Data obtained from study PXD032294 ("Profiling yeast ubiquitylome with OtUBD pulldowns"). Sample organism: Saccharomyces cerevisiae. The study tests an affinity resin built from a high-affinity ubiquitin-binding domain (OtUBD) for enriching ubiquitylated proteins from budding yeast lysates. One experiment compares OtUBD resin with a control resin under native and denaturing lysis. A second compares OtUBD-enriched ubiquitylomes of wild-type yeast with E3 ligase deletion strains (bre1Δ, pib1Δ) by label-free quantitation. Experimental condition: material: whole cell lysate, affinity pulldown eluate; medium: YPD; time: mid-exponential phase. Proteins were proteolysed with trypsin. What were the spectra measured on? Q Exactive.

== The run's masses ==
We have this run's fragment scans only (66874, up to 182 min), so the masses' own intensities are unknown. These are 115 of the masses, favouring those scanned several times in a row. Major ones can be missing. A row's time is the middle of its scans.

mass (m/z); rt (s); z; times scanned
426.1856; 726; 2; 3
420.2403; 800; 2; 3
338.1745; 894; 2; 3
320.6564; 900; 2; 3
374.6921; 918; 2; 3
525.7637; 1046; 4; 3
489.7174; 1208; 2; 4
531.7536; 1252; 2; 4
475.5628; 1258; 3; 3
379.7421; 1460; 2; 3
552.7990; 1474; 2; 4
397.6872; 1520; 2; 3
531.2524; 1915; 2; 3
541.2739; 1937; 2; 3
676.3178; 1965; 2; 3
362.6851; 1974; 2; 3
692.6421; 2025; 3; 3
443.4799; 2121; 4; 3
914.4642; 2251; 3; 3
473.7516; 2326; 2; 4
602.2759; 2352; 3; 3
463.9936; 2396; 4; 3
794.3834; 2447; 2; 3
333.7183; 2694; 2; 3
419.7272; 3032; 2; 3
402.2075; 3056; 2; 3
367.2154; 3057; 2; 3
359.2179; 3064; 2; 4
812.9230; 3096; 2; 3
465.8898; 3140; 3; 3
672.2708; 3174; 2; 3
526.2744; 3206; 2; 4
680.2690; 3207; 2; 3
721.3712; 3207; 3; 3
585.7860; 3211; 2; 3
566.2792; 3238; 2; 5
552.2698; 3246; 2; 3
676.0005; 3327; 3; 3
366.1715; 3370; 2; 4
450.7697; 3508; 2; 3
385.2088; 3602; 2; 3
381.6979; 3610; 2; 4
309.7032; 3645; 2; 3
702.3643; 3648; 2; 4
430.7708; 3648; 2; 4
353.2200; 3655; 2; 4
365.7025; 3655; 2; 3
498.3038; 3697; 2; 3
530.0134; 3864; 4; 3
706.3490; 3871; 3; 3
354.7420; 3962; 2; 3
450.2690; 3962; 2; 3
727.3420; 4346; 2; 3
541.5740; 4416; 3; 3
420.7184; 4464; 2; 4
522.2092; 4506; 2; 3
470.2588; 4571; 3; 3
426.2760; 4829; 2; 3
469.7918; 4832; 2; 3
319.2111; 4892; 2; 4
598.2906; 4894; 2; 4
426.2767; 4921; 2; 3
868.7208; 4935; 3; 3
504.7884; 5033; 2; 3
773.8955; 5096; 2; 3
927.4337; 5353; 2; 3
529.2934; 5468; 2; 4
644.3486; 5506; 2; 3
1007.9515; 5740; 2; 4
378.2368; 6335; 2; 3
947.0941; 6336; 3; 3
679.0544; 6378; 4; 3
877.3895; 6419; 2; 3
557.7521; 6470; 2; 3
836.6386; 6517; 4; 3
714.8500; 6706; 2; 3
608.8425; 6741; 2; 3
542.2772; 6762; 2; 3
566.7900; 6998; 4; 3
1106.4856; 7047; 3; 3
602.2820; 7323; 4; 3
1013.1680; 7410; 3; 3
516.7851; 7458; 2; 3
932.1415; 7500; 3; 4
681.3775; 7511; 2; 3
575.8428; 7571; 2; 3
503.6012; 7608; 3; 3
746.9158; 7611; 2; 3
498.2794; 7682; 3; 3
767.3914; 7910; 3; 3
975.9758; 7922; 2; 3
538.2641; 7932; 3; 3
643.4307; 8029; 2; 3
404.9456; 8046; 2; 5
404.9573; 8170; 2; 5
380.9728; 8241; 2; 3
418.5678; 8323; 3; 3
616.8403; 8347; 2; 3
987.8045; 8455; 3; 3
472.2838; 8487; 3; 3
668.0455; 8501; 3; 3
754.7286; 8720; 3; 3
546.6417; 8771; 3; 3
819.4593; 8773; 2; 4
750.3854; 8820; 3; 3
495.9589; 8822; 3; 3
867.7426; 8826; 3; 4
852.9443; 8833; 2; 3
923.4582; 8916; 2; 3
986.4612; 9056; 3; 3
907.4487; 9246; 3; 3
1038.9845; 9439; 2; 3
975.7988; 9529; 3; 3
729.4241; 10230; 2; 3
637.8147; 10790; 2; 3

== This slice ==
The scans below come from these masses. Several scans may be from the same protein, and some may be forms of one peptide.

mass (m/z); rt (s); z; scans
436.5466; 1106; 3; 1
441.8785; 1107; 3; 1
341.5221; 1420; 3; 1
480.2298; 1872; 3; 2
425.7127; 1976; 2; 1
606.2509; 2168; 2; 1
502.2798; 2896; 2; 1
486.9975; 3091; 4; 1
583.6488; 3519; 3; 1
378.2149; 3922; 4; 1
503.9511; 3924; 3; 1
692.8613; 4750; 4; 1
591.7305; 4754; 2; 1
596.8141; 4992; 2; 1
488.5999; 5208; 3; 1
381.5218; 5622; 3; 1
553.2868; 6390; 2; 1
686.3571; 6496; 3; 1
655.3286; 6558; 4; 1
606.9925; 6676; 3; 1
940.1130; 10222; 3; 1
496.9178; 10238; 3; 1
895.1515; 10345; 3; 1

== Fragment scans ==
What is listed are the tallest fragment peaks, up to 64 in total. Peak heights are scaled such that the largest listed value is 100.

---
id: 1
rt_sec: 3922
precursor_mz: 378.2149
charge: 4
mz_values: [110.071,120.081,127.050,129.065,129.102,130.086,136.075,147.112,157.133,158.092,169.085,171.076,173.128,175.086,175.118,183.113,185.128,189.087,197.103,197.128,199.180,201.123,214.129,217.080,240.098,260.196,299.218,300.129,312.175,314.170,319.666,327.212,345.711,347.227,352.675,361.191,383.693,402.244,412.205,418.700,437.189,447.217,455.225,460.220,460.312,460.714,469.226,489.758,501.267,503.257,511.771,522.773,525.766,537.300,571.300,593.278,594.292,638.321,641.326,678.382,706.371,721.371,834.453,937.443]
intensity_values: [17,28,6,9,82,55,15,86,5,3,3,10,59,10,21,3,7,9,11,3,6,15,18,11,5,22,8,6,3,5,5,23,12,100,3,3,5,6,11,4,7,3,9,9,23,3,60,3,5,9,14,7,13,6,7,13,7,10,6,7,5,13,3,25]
Fragment matches: 147.112 y1, 260.196 y2, 347.227 y3, 460.312 y4, 217.080 b2, 501.267 b5, 638.321 b6, 319.666 b6++, 383.693 b8++, 412.205 b9++, 937.443 b10, 469.226 b10++, 525.766 b11++, 129.102 y1-H2O, 130.086 y1-NH3, 460.220 b10-H2O++, 460.714 b10-NH3++, 189.087 a2, 129.065 internal-AG, 173.128 internal-IS-CO, 183.113 internal-IS-H2O, 201.123 internal-IS, 300.129 internal-AGGN, 110.071 imm(H)
Ranking:
* TDKGVHAGGNLISLK	99%
Source protein: tRNA pseudouridine synthase 1 (PUS1, Q12211)

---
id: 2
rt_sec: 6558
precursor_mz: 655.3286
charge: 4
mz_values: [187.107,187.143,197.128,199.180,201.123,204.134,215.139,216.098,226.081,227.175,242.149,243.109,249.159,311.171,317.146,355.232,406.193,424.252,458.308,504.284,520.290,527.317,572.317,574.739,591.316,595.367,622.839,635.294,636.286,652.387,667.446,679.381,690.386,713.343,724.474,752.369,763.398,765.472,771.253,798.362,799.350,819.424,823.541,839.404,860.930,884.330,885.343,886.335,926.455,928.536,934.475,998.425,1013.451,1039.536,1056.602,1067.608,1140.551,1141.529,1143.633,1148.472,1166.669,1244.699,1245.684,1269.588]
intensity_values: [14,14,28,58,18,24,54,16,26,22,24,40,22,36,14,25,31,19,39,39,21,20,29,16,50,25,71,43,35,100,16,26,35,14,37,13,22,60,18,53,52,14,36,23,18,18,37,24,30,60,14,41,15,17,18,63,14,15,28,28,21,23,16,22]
Fragment matches: 458.308 y4, 595.367 y5, 652.387 y6, 765.472 y7, 928.536 y8, 1056.602 y9, 1143.633 y10, 572.317 y10++, 622.839 y11++, 679.381 y12++, 243.109 b2, 1148.472 b10, 574.739 b10++, 520.290 y9-NH3++, 226.081 b2-NH3, 799.350 b7-H2O, 317.146 internal-QTS
Ranking:
* NQTSKEEESDLITSQYLGHGIIR	99%
Source protein: RING finger protein ETP1 (ETP1, P38748)

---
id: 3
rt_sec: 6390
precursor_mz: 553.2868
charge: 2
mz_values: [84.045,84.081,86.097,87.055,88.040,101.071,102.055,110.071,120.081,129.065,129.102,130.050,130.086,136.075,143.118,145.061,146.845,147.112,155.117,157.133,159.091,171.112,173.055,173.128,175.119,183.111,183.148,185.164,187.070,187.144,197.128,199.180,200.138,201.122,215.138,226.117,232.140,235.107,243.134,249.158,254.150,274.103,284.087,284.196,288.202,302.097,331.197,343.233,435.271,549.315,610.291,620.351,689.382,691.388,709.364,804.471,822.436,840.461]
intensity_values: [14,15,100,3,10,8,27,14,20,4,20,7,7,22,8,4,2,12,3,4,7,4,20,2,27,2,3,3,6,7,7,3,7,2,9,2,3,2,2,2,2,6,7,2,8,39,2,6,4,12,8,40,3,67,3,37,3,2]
Fragment matches: 175.119 y1, 288.202 y2, 435.271 y3, 549.315 y4, 620.351 y5, 691.388 y6, 804.471 y7, 173.055 b2, 302.097 b3, 284.087 b3-H2O, 88.040 a1, 145.061 a2, 274.103 a3, 187.070 internal-GE, 215.138 internal-EL-CO, 243.134 internal-EL, 84.045 imm(E-H2O), 86.097 imm(L/I), 87.055 imm(N), 102.055 imm(E), 120.081 imm(F)
Ranking:
* DGELAANFLR	99%
Source protein: RING finger protein ETP1 (ETP1, P38748)

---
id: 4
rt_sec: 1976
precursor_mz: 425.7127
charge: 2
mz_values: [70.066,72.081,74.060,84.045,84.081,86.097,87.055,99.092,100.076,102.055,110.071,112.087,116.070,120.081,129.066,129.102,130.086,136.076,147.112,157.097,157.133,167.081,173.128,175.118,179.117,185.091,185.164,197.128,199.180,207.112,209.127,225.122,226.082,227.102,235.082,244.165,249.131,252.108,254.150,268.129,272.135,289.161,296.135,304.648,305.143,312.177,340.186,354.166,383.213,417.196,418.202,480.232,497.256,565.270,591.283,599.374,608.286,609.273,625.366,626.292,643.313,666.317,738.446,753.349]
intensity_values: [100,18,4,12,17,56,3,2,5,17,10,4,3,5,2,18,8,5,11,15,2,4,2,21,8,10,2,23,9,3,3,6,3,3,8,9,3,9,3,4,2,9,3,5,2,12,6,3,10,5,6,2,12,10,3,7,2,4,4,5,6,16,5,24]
Fragment matches: 175.118 y1, 312.177 y2, 383.213 y3, 497.256 y4, 249.131 y4++, 626.292 y5, 225.122 b2, 354.166 b3, 480.232 y4-NH3, 608.286 y5-H2O, 609.273 y5-NH3, 304.648 y5-H2O++, 207.112 b2-H2O, 84.045 a1, 197.128 a2, 417.196 parent-NH3++, 86.097 imm(L/I), 87.055 imm(N), 102.055 imm(E), 110.071 imm(H), 112.087 imm(R-NH3)
Ranking:
* (pyro)-QLENAHR	99%
Source protein: tRNA pseudouridine synthase 1 (PUS1, Q12211)

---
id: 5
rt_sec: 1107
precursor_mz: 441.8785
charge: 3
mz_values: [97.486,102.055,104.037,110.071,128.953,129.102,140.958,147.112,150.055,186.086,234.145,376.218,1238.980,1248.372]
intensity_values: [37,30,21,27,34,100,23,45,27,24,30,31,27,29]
Fragment matches: 147.112 y1, 234.145 y2, 376.218 y4, 129.102 y1-H2O, 102.055 imm(E)
Ranking:
* KRM(ox)EEEEAASK	90%
Source protein: tRNA pseudouridine synthase 1 (PUS1, Q12211)

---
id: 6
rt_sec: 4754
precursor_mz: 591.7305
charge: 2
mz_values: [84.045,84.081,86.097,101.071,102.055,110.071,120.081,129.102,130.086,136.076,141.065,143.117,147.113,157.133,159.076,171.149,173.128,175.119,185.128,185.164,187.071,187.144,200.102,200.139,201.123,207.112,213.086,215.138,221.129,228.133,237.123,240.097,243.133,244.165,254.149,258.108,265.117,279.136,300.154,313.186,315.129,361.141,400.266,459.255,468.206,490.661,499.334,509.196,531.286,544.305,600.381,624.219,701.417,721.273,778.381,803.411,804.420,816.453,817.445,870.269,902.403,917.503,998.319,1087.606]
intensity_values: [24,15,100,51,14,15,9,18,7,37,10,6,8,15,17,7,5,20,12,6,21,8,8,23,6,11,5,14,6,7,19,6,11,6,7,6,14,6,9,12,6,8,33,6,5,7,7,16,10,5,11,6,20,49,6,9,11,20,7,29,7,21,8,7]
Fragment matches: 175.119 y1, 509.196 y4, 624.219 y5, 721.273 y6, 361.141 y6++, 870.269 y7, 998.319 y8, 185.128 b2, 313.186 b3, 490.661 y8-H2O++, 157.133 a2, 84.045 imm(Q-NH3), 86.097 imm(L/I), 101.071 imm(Q)
Ranking:
* LAQC(mmts)PDC(mmts)QGR	99%
Source protein: DnaJ-related protein SCJ1 (SCJ1, P25303)

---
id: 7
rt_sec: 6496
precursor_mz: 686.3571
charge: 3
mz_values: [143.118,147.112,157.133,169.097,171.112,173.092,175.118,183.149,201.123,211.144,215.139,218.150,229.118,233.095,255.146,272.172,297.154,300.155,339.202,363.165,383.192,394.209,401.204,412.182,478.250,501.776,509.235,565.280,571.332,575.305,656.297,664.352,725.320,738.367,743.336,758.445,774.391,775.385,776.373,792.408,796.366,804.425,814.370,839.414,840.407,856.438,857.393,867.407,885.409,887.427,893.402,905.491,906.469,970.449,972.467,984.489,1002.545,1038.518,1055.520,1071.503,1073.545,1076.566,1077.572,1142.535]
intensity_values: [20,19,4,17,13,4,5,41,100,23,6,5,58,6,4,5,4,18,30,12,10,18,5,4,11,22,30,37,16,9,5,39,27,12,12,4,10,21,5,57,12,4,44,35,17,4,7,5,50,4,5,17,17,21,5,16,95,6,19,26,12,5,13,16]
Fragment matches: 147.112 y1, 478.250 y4, 565.280 y5, 664.352 y6, 792.408 y7, 905.491 y8, 1002.545 y9, 501.776 y9++, 171.112 b2, 1055.520 b11, 774.391 y7-H2O, 775.385 y7-NH3, 738.367 y14-H2O++, 143.118 a2, 297.154 internal-PAQ, 339.202 internal-PIQ, 394.209 internal-PPAQ, 412.182 internal-PAQD, 509.235 internal-PPAQD
Ranking:
* GLPPAQDFSAAPIQVSTTEK	90%
Source protein: DNA-directed RNA polymerase I subunit RPA14 (RPA14, P50106)
Likely co-fragmented peptide: DLATMTYEEVAK (2+, m/z 685.83): 218.150 y2, 229.118 b2, 300.155 b3, 401.204 b4, 575.305 y5, 839.414 y7, 970.449 y8, 1071.503 y9, 1142.535 y10

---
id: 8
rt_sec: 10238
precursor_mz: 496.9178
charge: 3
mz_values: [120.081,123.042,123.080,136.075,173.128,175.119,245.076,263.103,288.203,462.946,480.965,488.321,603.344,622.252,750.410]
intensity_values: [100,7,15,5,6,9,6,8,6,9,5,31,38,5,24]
Fragment matches: 175.119 y1, 288.203 y2, 488.321 y4, 603.344 y5, 750.410 y6, 245.076 b2, 622.252 b5-H2O, 263.103 internal-DF, 120.081 imm(F)
Ranking:
* EDFFTVFDSLLR	99%
Source protein: Poly(A) polymerase (PAP1, P29468)

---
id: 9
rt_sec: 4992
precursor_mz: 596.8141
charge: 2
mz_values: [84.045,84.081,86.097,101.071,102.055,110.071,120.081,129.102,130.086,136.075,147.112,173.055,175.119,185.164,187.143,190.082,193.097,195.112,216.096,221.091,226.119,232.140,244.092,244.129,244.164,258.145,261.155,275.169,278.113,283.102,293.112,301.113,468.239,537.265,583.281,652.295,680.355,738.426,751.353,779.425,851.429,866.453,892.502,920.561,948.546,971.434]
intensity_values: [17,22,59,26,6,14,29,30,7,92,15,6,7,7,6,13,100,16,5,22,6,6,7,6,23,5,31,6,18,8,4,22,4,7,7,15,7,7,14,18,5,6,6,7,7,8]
Fragment matches: 147.112 y1, 275.169 y2, 680.355 y5, 779.425 y6, 892.502 y7, 173.055 b2, 301.113 b3, 129.102 y1-H2O, 130.086 y1-NH3, 258.145 y2-NH3, 283.102 b3-H2O, 84.045 imm(E-H2O), 84.081 imm(K-NH3), 86.097 imm(L/I), 101.071 imm(Q), 102.055 imm(E), 136.075 imm(Y)
Ranking:
* DGQLVEYIQK	99%
Source protein: D-arabinose 1-dehydrogenase (ARA2, Q04212)

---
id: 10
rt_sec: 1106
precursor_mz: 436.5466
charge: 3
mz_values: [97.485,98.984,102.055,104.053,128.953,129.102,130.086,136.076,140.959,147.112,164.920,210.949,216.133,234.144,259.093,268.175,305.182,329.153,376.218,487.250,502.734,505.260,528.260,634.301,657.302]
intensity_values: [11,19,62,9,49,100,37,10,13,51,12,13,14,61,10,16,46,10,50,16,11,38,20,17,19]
Compared with scan 5, the neutral mass is about 16.00 Da lighter. The peaks in common include that scan's y1, y2 and y4.
Fragment matches: 147.112 y1, 234.144 y2, 305.182 y3, 376.218 y4, 505.260 y5, 634.301 y6, 129.102 y1-H2O, 130.086 y1-NH3, 216.133 y2-H2O, 487.250 y5-H2O, 268.175 b2-NH3, 528.260 b4-NH3, 657.302 b5-NH3, 329.153 b5-NH3++, 259.093 internal-EE, 102.055 imm(E), 104.053 imm(M)
Ranking:
* KRMEEEEAASK	99%
Source protein: tRNA pseudouridine synthase 1 (PUS1, Q12211)

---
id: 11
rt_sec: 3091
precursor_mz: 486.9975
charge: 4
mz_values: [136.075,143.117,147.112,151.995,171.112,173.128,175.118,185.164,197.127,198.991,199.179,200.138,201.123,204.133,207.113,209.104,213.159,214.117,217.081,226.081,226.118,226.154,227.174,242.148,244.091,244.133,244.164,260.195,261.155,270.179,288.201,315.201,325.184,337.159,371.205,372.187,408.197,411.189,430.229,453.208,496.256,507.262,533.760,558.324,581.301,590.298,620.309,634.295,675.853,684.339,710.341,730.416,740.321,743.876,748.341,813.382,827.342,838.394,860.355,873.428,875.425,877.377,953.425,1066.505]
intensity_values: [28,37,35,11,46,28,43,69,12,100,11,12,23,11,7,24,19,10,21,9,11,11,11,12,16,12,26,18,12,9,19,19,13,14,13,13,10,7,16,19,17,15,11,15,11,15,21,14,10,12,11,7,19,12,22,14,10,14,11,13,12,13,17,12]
Fragment matches: 147.112 y1, 244.164 y2, 315.201 y3, 430.229 y4, 558.324 y5, 213.159 b2, 226.154 y2-H2O, 371.205 y7-NH3++, 185.164 a2
Ranking:
* LVTDENKEEESIKDAPK	90%
Source protein: Poly(A) polymerase (PAP1, P29468)

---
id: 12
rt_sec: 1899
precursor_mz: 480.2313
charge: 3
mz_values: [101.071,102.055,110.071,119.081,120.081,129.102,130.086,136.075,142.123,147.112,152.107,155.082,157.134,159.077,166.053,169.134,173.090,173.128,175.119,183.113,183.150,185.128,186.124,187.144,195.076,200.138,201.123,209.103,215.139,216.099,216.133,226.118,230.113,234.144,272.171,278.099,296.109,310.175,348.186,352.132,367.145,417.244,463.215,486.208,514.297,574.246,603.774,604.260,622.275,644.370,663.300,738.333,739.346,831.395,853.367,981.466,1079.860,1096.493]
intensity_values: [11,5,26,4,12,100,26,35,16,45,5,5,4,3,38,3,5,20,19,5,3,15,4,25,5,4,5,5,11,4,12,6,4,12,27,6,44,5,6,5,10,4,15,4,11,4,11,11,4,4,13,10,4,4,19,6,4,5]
Fragment matches: 147.112 y1, 234.144 y2, 348.186 y3, 463.215 y4, 738.333 y6, 853.367 y7, 981.466 y8, 1096.493 y9, 663.300 y11++, 215.139 b2, 129.102 y1-H2O, 130.086 y1-NH3, 216.133 y2-H2O, 574.246 y5-NH3, 603.774 y10-H2O++, 604.260 y10-NH3++, 831.395 b7-NH3, 187.144 a2, 101.071 imm(Q), 120.081 imm(F)
Ranking:
* LTQDKDFQDNSK	99%
Source protein: Pyruvate decarboxylase isozyme 2 (PDC5, P16467)

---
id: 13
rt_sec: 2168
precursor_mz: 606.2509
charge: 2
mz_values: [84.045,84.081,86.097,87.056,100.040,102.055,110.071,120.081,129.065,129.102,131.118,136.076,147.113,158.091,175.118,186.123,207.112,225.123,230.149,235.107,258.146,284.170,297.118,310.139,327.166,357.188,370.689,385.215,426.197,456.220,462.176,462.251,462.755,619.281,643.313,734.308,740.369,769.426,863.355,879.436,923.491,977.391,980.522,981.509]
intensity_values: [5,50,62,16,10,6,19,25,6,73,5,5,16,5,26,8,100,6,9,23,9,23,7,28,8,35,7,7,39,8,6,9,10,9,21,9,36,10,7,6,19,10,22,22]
Fragment matches: 147.113 y1, 284.170 y2, 456.220 y4, 619.281 y5, 310.139 y5++, 734.308 y6, 863.355 y7, 977.391 y8, 235.107 b2, 129.102 y1-H2O, 207.112 a2, 84.045 imm(E-H2O), 84.081 imm(K-NH3), 87.056 imm(N), 102.055 imm(E), 110.071 imm(H), 120.081 imm(F), 136.076 imm(Y)
Ranking:
* SFNEDYGDHK	99%
Source protein: Poly(A) polymerase (PAP1, P29468)

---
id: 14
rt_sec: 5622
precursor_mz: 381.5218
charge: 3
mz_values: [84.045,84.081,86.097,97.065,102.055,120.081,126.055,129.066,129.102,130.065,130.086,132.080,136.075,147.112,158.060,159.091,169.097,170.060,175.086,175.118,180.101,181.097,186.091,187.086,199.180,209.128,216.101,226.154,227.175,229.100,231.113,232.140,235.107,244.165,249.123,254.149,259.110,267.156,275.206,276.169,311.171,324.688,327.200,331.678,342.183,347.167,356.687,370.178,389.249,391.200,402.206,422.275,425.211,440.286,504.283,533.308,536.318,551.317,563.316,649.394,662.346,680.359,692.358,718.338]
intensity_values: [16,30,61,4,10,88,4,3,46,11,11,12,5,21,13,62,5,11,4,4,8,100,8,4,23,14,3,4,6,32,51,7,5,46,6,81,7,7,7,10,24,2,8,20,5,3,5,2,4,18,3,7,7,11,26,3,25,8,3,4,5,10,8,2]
Fragment matches: 147.112 y1, 275.206 y2, 422.275 y3, 551.317 y4, 680.359 y5, 129.102 y1-H2O, 130.086 y1-NH3, 533.308 y4-H2O, 267.156 y4-H2O++, 662.346 y5-H2O, 331.678 y5-H2O++, 425.211 y6-NH3++, 259.110 b2-H2O, 102.055 a1, 249.123 a2, 84.045 imm(E-H2O), 84.081 imm(K-NH3), 120.081 imm(F), 159.091 imm(W)
Ranking:
* EFWEEFKK	99%
Source protein: tRNA pseudouridine synthase 1 (PUS1, Q12211)

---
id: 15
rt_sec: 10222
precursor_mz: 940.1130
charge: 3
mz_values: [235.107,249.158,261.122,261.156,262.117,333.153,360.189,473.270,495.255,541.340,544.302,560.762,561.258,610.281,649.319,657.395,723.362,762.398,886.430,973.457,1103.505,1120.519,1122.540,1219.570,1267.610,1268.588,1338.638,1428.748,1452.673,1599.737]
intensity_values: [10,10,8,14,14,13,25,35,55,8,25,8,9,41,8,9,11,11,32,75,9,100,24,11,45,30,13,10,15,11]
Fragment matches: 261.156 y2, 495.255 y4, 610.281 y5, 723.362 y6, 886.430 y7, 973.457 y8, 1267.610 y10, 1338.638 y11, 1452.673 y12, 1599.737 y13, 762.398 b6, 1120.519 b9, 560.762 b9++, 1219.570 b10, 1103.505 b9-NH3, 249.158 a2, 235.107 internal-FS, 262.117 internal-FN, 333.153 internal-FNA
Ranking:
* IYKEEVDENVFNAFFSYIDSFNK	99%
Source protein: tRNA pseudouridine synthase 1 (PUS1, Q12211)

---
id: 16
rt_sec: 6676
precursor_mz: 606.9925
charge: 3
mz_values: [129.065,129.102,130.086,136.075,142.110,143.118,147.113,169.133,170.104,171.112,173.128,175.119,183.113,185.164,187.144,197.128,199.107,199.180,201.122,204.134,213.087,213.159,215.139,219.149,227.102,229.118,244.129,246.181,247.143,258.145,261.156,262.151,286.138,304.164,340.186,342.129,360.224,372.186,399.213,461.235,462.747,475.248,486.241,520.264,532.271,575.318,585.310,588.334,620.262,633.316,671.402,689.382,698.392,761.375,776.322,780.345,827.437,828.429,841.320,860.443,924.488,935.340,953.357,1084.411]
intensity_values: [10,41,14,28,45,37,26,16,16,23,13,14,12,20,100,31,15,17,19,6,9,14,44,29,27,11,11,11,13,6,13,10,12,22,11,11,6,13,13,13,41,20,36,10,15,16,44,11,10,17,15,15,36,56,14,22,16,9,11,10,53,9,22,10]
Fragment matches: 147.113 y1, 261.156 y2, 461.235 y4, 532.271 y5, 633.316 y6, 761.375 y8, 860.443 y9, 247.143 b2, 304.164 b3, 575.318 b6, 129.102 y1-H2O, 130.086 y1-NH3, 244.129 y2-NH3, 372.186 y3-H2O, 219.149 a2, 258.145 internal-TVG
Ranking:
* VFGITGPVSTVGATAAENK	99%
Source protein: Poly(A) polymerase (PAP1, P29468)

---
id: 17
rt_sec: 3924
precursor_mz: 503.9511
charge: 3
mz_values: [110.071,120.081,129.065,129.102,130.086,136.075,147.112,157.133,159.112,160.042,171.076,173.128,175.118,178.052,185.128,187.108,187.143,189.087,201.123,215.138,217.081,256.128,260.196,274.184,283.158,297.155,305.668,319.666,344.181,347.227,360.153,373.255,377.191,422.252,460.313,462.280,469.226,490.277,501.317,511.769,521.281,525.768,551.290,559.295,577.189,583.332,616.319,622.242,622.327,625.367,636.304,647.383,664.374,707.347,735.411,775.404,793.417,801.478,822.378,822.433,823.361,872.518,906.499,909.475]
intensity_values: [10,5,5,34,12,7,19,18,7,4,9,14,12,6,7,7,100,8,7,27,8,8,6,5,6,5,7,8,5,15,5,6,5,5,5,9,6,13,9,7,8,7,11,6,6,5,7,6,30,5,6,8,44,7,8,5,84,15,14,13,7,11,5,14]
The same neutral mass as scan 1, in a different charge state and at about the same time. Shared peaks include that scan's b2, b6++, b10++, b11++, y1, y2, y3 and y4.
Fragment matches: 147.112 y1, 260.196 y2, 347.227 y3, 460.313 y4, 801.478 y8, 872.518 y9, 583.332 y12++, 647.383 y13++, 217.081 b2, 319.666 b6++, 469.226 b10++, 525.768 b11++, 129.102 y1-H2O, 130.086 y1-NH3, 189.087 a2, 110.071 imm(H)
Ranking:
* TDKGVHAGGNLISLK	99%
Source protein: tRNA pseudouridine synthase 1 (PUS1, Q12211)

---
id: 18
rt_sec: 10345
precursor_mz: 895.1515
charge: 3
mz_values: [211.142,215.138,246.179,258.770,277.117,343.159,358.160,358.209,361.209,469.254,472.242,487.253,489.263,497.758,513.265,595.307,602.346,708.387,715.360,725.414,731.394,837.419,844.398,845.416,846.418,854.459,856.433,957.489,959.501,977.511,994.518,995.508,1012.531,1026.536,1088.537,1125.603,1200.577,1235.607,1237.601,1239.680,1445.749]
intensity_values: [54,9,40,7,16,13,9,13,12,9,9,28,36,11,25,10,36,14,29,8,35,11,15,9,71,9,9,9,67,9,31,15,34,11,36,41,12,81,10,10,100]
Fragment matches: 246.179 y2, 361.209 y3, 489.263 y4, 602.346 y5, 731.394 y6, 846.418 y7, 959.501 y8, 1088.537 y9, 1235.607 y10, 1445.749 y12, 725.414 b7, 854.459 b8, 1012.531 b10, 1125.603 b11, 472.242 y4-NH3, 595.307 b6-NH3, 708.387 b7-NH3, 837.419 b8-NH3, 994.518 b10-H2O, 995.508 b10-NH3, 211.142 internal-LP, 277.117 internal-FE, 343.159 internal-DNL, 358.160 internal-ELD, 358.209 internal-PIF, 487.253 internal-PIFE, 715.360 internal-PIFELD
Ranking:
* VAVDNLLETGLLPIFELDEIQDVK	99%
Source protein: ARF guanine-nucleotide exchange factor 1 (GEA1, P47102)

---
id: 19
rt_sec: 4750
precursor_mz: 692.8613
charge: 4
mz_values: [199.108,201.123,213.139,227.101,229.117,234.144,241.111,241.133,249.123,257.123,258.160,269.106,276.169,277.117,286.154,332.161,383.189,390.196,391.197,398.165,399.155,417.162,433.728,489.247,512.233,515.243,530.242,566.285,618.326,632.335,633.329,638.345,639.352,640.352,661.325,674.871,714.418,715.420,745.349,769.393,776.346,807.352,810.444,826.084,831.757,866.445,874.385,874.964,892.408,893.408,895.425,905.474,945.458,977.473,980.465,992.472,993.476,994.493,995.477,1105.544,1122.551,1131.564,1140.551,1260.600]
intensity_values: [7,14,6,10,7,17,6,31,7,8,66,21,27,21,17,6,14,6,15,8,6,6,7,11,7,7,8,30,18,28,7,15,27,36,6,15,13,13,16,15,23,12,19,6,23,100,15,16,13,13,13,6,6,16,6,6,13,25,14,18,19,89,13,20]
Fragment matches: 234.144 y2, 632.335 y7, 769.393 y8, 866.445 y9, 433.728 y9++, 994.493 y10, 1122.551 y11, 618.326 y12++, 674.871 y13++, 810.444 y16++, 874.964 y17++, 831.757 y24+++, 276.169 b2, 391.197 b3, 892.408 b8, 977.473 y10-NH3, 489.247 y10-NH3++, 1105.544 y11-NH3, 258.160 b2-H2O, 874.385 b8-H2O, 257.123 internal-QQ, 893.408 b8 isotope
Ranking:
* FKDADESVKEGTILIQQPHGAAQASK	99%
Source protein: RING finger protein ETP1 (ETP1, P38748)

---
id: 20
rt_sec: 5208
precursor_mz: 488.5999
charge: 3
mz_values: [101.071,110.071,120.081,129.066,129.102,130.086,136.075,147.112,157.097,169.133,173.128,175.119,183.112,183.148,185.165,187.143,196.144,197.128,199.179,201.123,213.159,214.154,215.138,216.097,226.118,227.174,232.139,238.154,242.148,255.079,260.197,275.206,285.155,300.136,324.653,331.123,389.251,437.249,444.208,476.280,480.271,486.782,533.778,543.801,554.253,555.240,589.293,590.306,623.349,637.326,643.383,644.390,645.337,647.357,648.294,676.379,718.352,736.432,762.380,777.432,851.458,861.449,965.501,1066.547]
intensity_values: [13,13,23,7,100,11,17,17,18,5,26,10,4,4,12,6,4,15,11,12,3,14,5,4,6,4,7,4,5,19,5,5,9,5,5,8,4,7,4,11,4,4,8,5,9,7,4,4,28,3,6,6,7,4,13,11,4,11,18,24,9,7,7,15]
Fragment matches: 147.112 y1, 275.206 y2, 389.251 y3, 476.280 y4, 623.349 y5, 736.432 y6, 851.458 y7, 965.501 y8, 1066.547 y9, 533.778 y9++, 157.097 b2, 285.155 b3, 130.086 y1-NH3, 645.337 y11-H2O++, 129.102 a2, 187.143 internal-IT-CO, 197.128 internal-IT-H2O, 214.154 internal-QI-CO, 215.138 internal-IT, 216.097 internal-TN, 242.148 internal-QI, 331.123 internal-TND, 444.208 internal-ITND, 101.071 imm(Q), 120.081 imm(F)
Ranking:
* GVQITNDIFSNKK	99%
Source protein: Poly(A) polymerase (PAP1, P29468)

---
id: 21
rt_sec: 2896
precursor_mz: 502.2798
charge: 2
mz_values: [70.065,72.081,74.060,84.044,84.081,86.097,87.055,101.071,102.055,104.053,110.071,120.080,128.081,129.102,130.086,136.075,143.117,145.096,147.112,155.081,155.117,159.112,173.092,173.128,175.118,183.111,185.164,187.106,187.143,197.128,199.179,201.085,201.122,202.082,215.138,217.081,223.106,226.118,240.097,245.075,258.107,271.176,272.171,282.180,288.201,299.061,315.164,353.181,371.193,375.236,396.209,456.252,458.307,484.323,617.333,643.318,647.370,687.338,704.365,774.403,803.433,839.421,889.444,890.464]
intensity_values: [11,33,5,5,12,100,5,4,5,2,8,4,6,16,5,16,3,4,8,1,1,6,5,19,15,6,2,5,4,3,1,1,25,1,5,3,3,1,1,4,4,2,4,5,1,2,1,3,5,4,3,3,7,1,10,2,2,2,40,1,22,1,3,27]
Fragment matches: 175.118 y1, 288.201 y2, 375.236 y3, 617.333 y5, 704.365 y6, 803.433 y7, 890.464 y8, 201.122 b2, 271.176 y2-NH3, 687.338 y6-NH3, 183.111 b2-H2O, 282.180 b3-H2O, 173.128 a2, 159.112 internal-SV-CO, 187.106 internal-SV, 202.082 internal-SN, 72.081 imm(V), 84.044 imm(Q-NH3), 86.097 imm(L/I), 87.055 imm(N), 101.071 imm(Q)
Ranking:
* ISVSNQSIR	99%
Source protein: ARF guanine-nucleotide exchange factor 1 (GEA1, P47102)

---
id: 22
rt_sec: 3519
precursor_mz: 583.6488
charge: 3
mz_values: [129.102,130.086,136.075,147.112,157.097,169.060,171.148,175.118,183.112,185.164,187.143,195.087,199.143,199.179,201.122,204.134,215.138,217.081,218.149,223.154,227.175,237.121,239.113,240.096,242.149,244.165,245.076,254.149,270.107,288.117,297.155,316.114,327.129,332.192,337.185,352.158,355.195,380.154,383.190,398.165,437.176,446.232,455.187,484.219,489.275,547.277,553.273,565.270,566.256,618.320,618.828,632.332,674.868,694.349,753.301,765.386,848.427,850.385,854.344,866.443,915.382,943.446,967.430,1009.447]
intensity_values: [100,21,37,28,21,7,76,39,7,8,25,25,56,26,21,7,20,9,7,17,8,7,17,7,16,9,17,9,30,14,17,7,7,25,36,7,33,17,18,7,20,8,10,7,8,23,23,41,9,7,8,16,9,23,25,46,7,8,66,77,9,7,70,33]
Against scan 19, the neutral mass is about 1019.49 Da lighter. Recurring here: that scan's y7, y9, y12++ and y13++.
Fragment matches: 147.112 y1, 632.332 y7, 866.443 y9, 618.320 y12++, 674.868 y13++, 288.117 b3, 129.102 y1-H2O, 130.086 y1-NH3, 848.427 y9-H2O, 553.273 y11-NH3++, 169.060 b2-H2O, 270.107 b3-H2O, 383.190 b4-H2O
Ranking:
* EGTILIQQPHGAAQASK	90%
Source protein: RING finger protein ETP1 (ETP1, P38748)

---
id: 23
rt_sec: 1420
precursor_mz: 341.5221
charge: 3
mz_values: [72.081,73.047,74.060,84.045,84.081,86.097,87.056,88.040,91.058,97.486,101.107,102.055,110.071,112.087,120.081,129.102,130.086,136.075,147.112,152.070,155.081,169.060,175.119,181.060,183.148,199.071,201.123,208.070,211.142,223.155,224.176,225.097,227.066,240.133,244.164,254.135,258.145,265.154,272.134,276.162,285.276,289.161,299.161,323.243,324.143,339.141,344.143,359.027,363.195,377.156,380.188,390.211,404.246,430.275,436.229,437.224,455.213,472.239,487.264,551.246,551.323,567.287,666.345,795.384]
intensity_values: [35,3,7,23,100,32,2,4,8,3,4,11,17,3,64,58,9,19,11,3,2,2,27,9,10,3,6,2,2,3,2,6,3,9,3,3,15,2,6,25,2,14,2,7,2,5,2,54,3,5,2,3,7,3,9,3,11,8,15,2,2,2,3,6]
Fragment matches: 147.112 y1, 74.060 y1++, 404.246 y3, 551.323 y4, 276.162 y4++, 666.345 y5, 795.384 y6, 472.239 b4, 129.102 y1-H2O, 130.086 y1-NH3, 258.145 y2-H2O, 211.142 b2-NH3, 455.213 b4-NH3, 101.107 a1, 344.143 internal-VED, 72.081 imm(V), 84.045 imm(E-H2O), 84.081 imm(K-NH3), 88.040 imm(D), 102.055 imm(E), 120.081 imm(F)
Ranking:
* KVEDFKEK	99%
Source protein: Mitochondrial import inner membrane translocase subunit TIM44 (TIM44, Q01852)

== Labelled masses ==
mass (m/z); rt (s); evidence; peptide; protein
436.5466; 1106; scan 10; KRMEEEEAASK; PUS1
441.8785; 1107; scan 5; KRM(ox)EEEEAASK; PUS1
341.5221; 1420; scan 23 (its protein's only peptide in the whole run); KVEDFKEK; TIM44 (rests on one peptide)
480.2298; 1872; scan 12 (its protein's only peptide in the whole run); LTQDKDFQDNSK; PDC5 (rests on one peptide)
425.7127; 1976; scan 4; (pyro)-QLENAHR; PUS1
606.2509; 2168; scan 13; SFNEDYGDHK; PAP1
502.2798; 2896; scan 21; ISVSNQSIR; GEA1
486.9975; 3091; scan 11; LVTDENKEEESIKDAPK; PAP1
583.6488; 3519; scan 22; EGTILIQQPHGAAQASK; ETP1
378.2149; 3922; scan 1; TDKGVHAGGNLISLK; PUS1
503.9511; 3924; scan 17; TDKGVHAGGNLISLK; PUS1
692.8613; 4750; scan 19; FKDADESVKEGTILIQQPHGAAQASK; ETP1
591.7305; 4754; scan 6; LAQC(mmts)PDC(mmts)QGR; SCJ1
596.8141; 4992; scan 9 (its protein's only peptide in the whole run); DGQLVEYIQK; ARA2 (rests on one peptide)
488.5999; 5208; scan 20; GVQITNDIFSNKK; PAP1
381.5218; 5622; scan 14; EFWEEFKK; PUS1
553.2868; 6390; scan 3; DGELAANFLR; ETP1
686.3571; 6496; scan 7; GLPPAQDFSAAPIQVSTTEK; RPA14
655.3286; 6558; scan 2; NQTSKEEESDLITSQYLGHGIIR; ETP1
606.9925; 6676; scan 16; VFGITGPVSTVGATAAENK; PAP1
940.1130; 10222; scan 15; IYKEEVDENVFNAFFSYIDSFNK; PUS1
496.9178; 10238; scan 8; EDFFTVFDSLLR; PAP1
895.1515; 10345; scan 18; VAVDNLLETGLLPIFELDEIQDVK; GEA1

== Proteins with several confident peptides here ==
- Scans 1, 4, 5, 10, 14, 15 and 17: 5 peptides of tRNA pseudouridine synthase 1 (PUS1, Q12211). These scans cover residues 133-147, 231-238, 278-284, 443-465 and 512-522 of its 544 residues.
- Scans 2, 3, 19 and 22: 4 peptides of RING finger protein ETP1 (ETP1, P38748). These scans cover residues 67-89, 411-420 and 547-572 of its 585 residues.
- Scans 8, 11, 13, 16 and 20: 5 peptides of Poly(A) polymerase (PAP1, P29468). These scans cover residues 6-24, 114-125, 331-343, 442-458 and 494-503 of its 568 residues.
- Scans 18 and 21: 2 peptides of ARF guanine-nucleotide exchange factor 1 (GEA1, P47102). These scans cover residues 891-899 and 1323-1346 of its 1408 residues.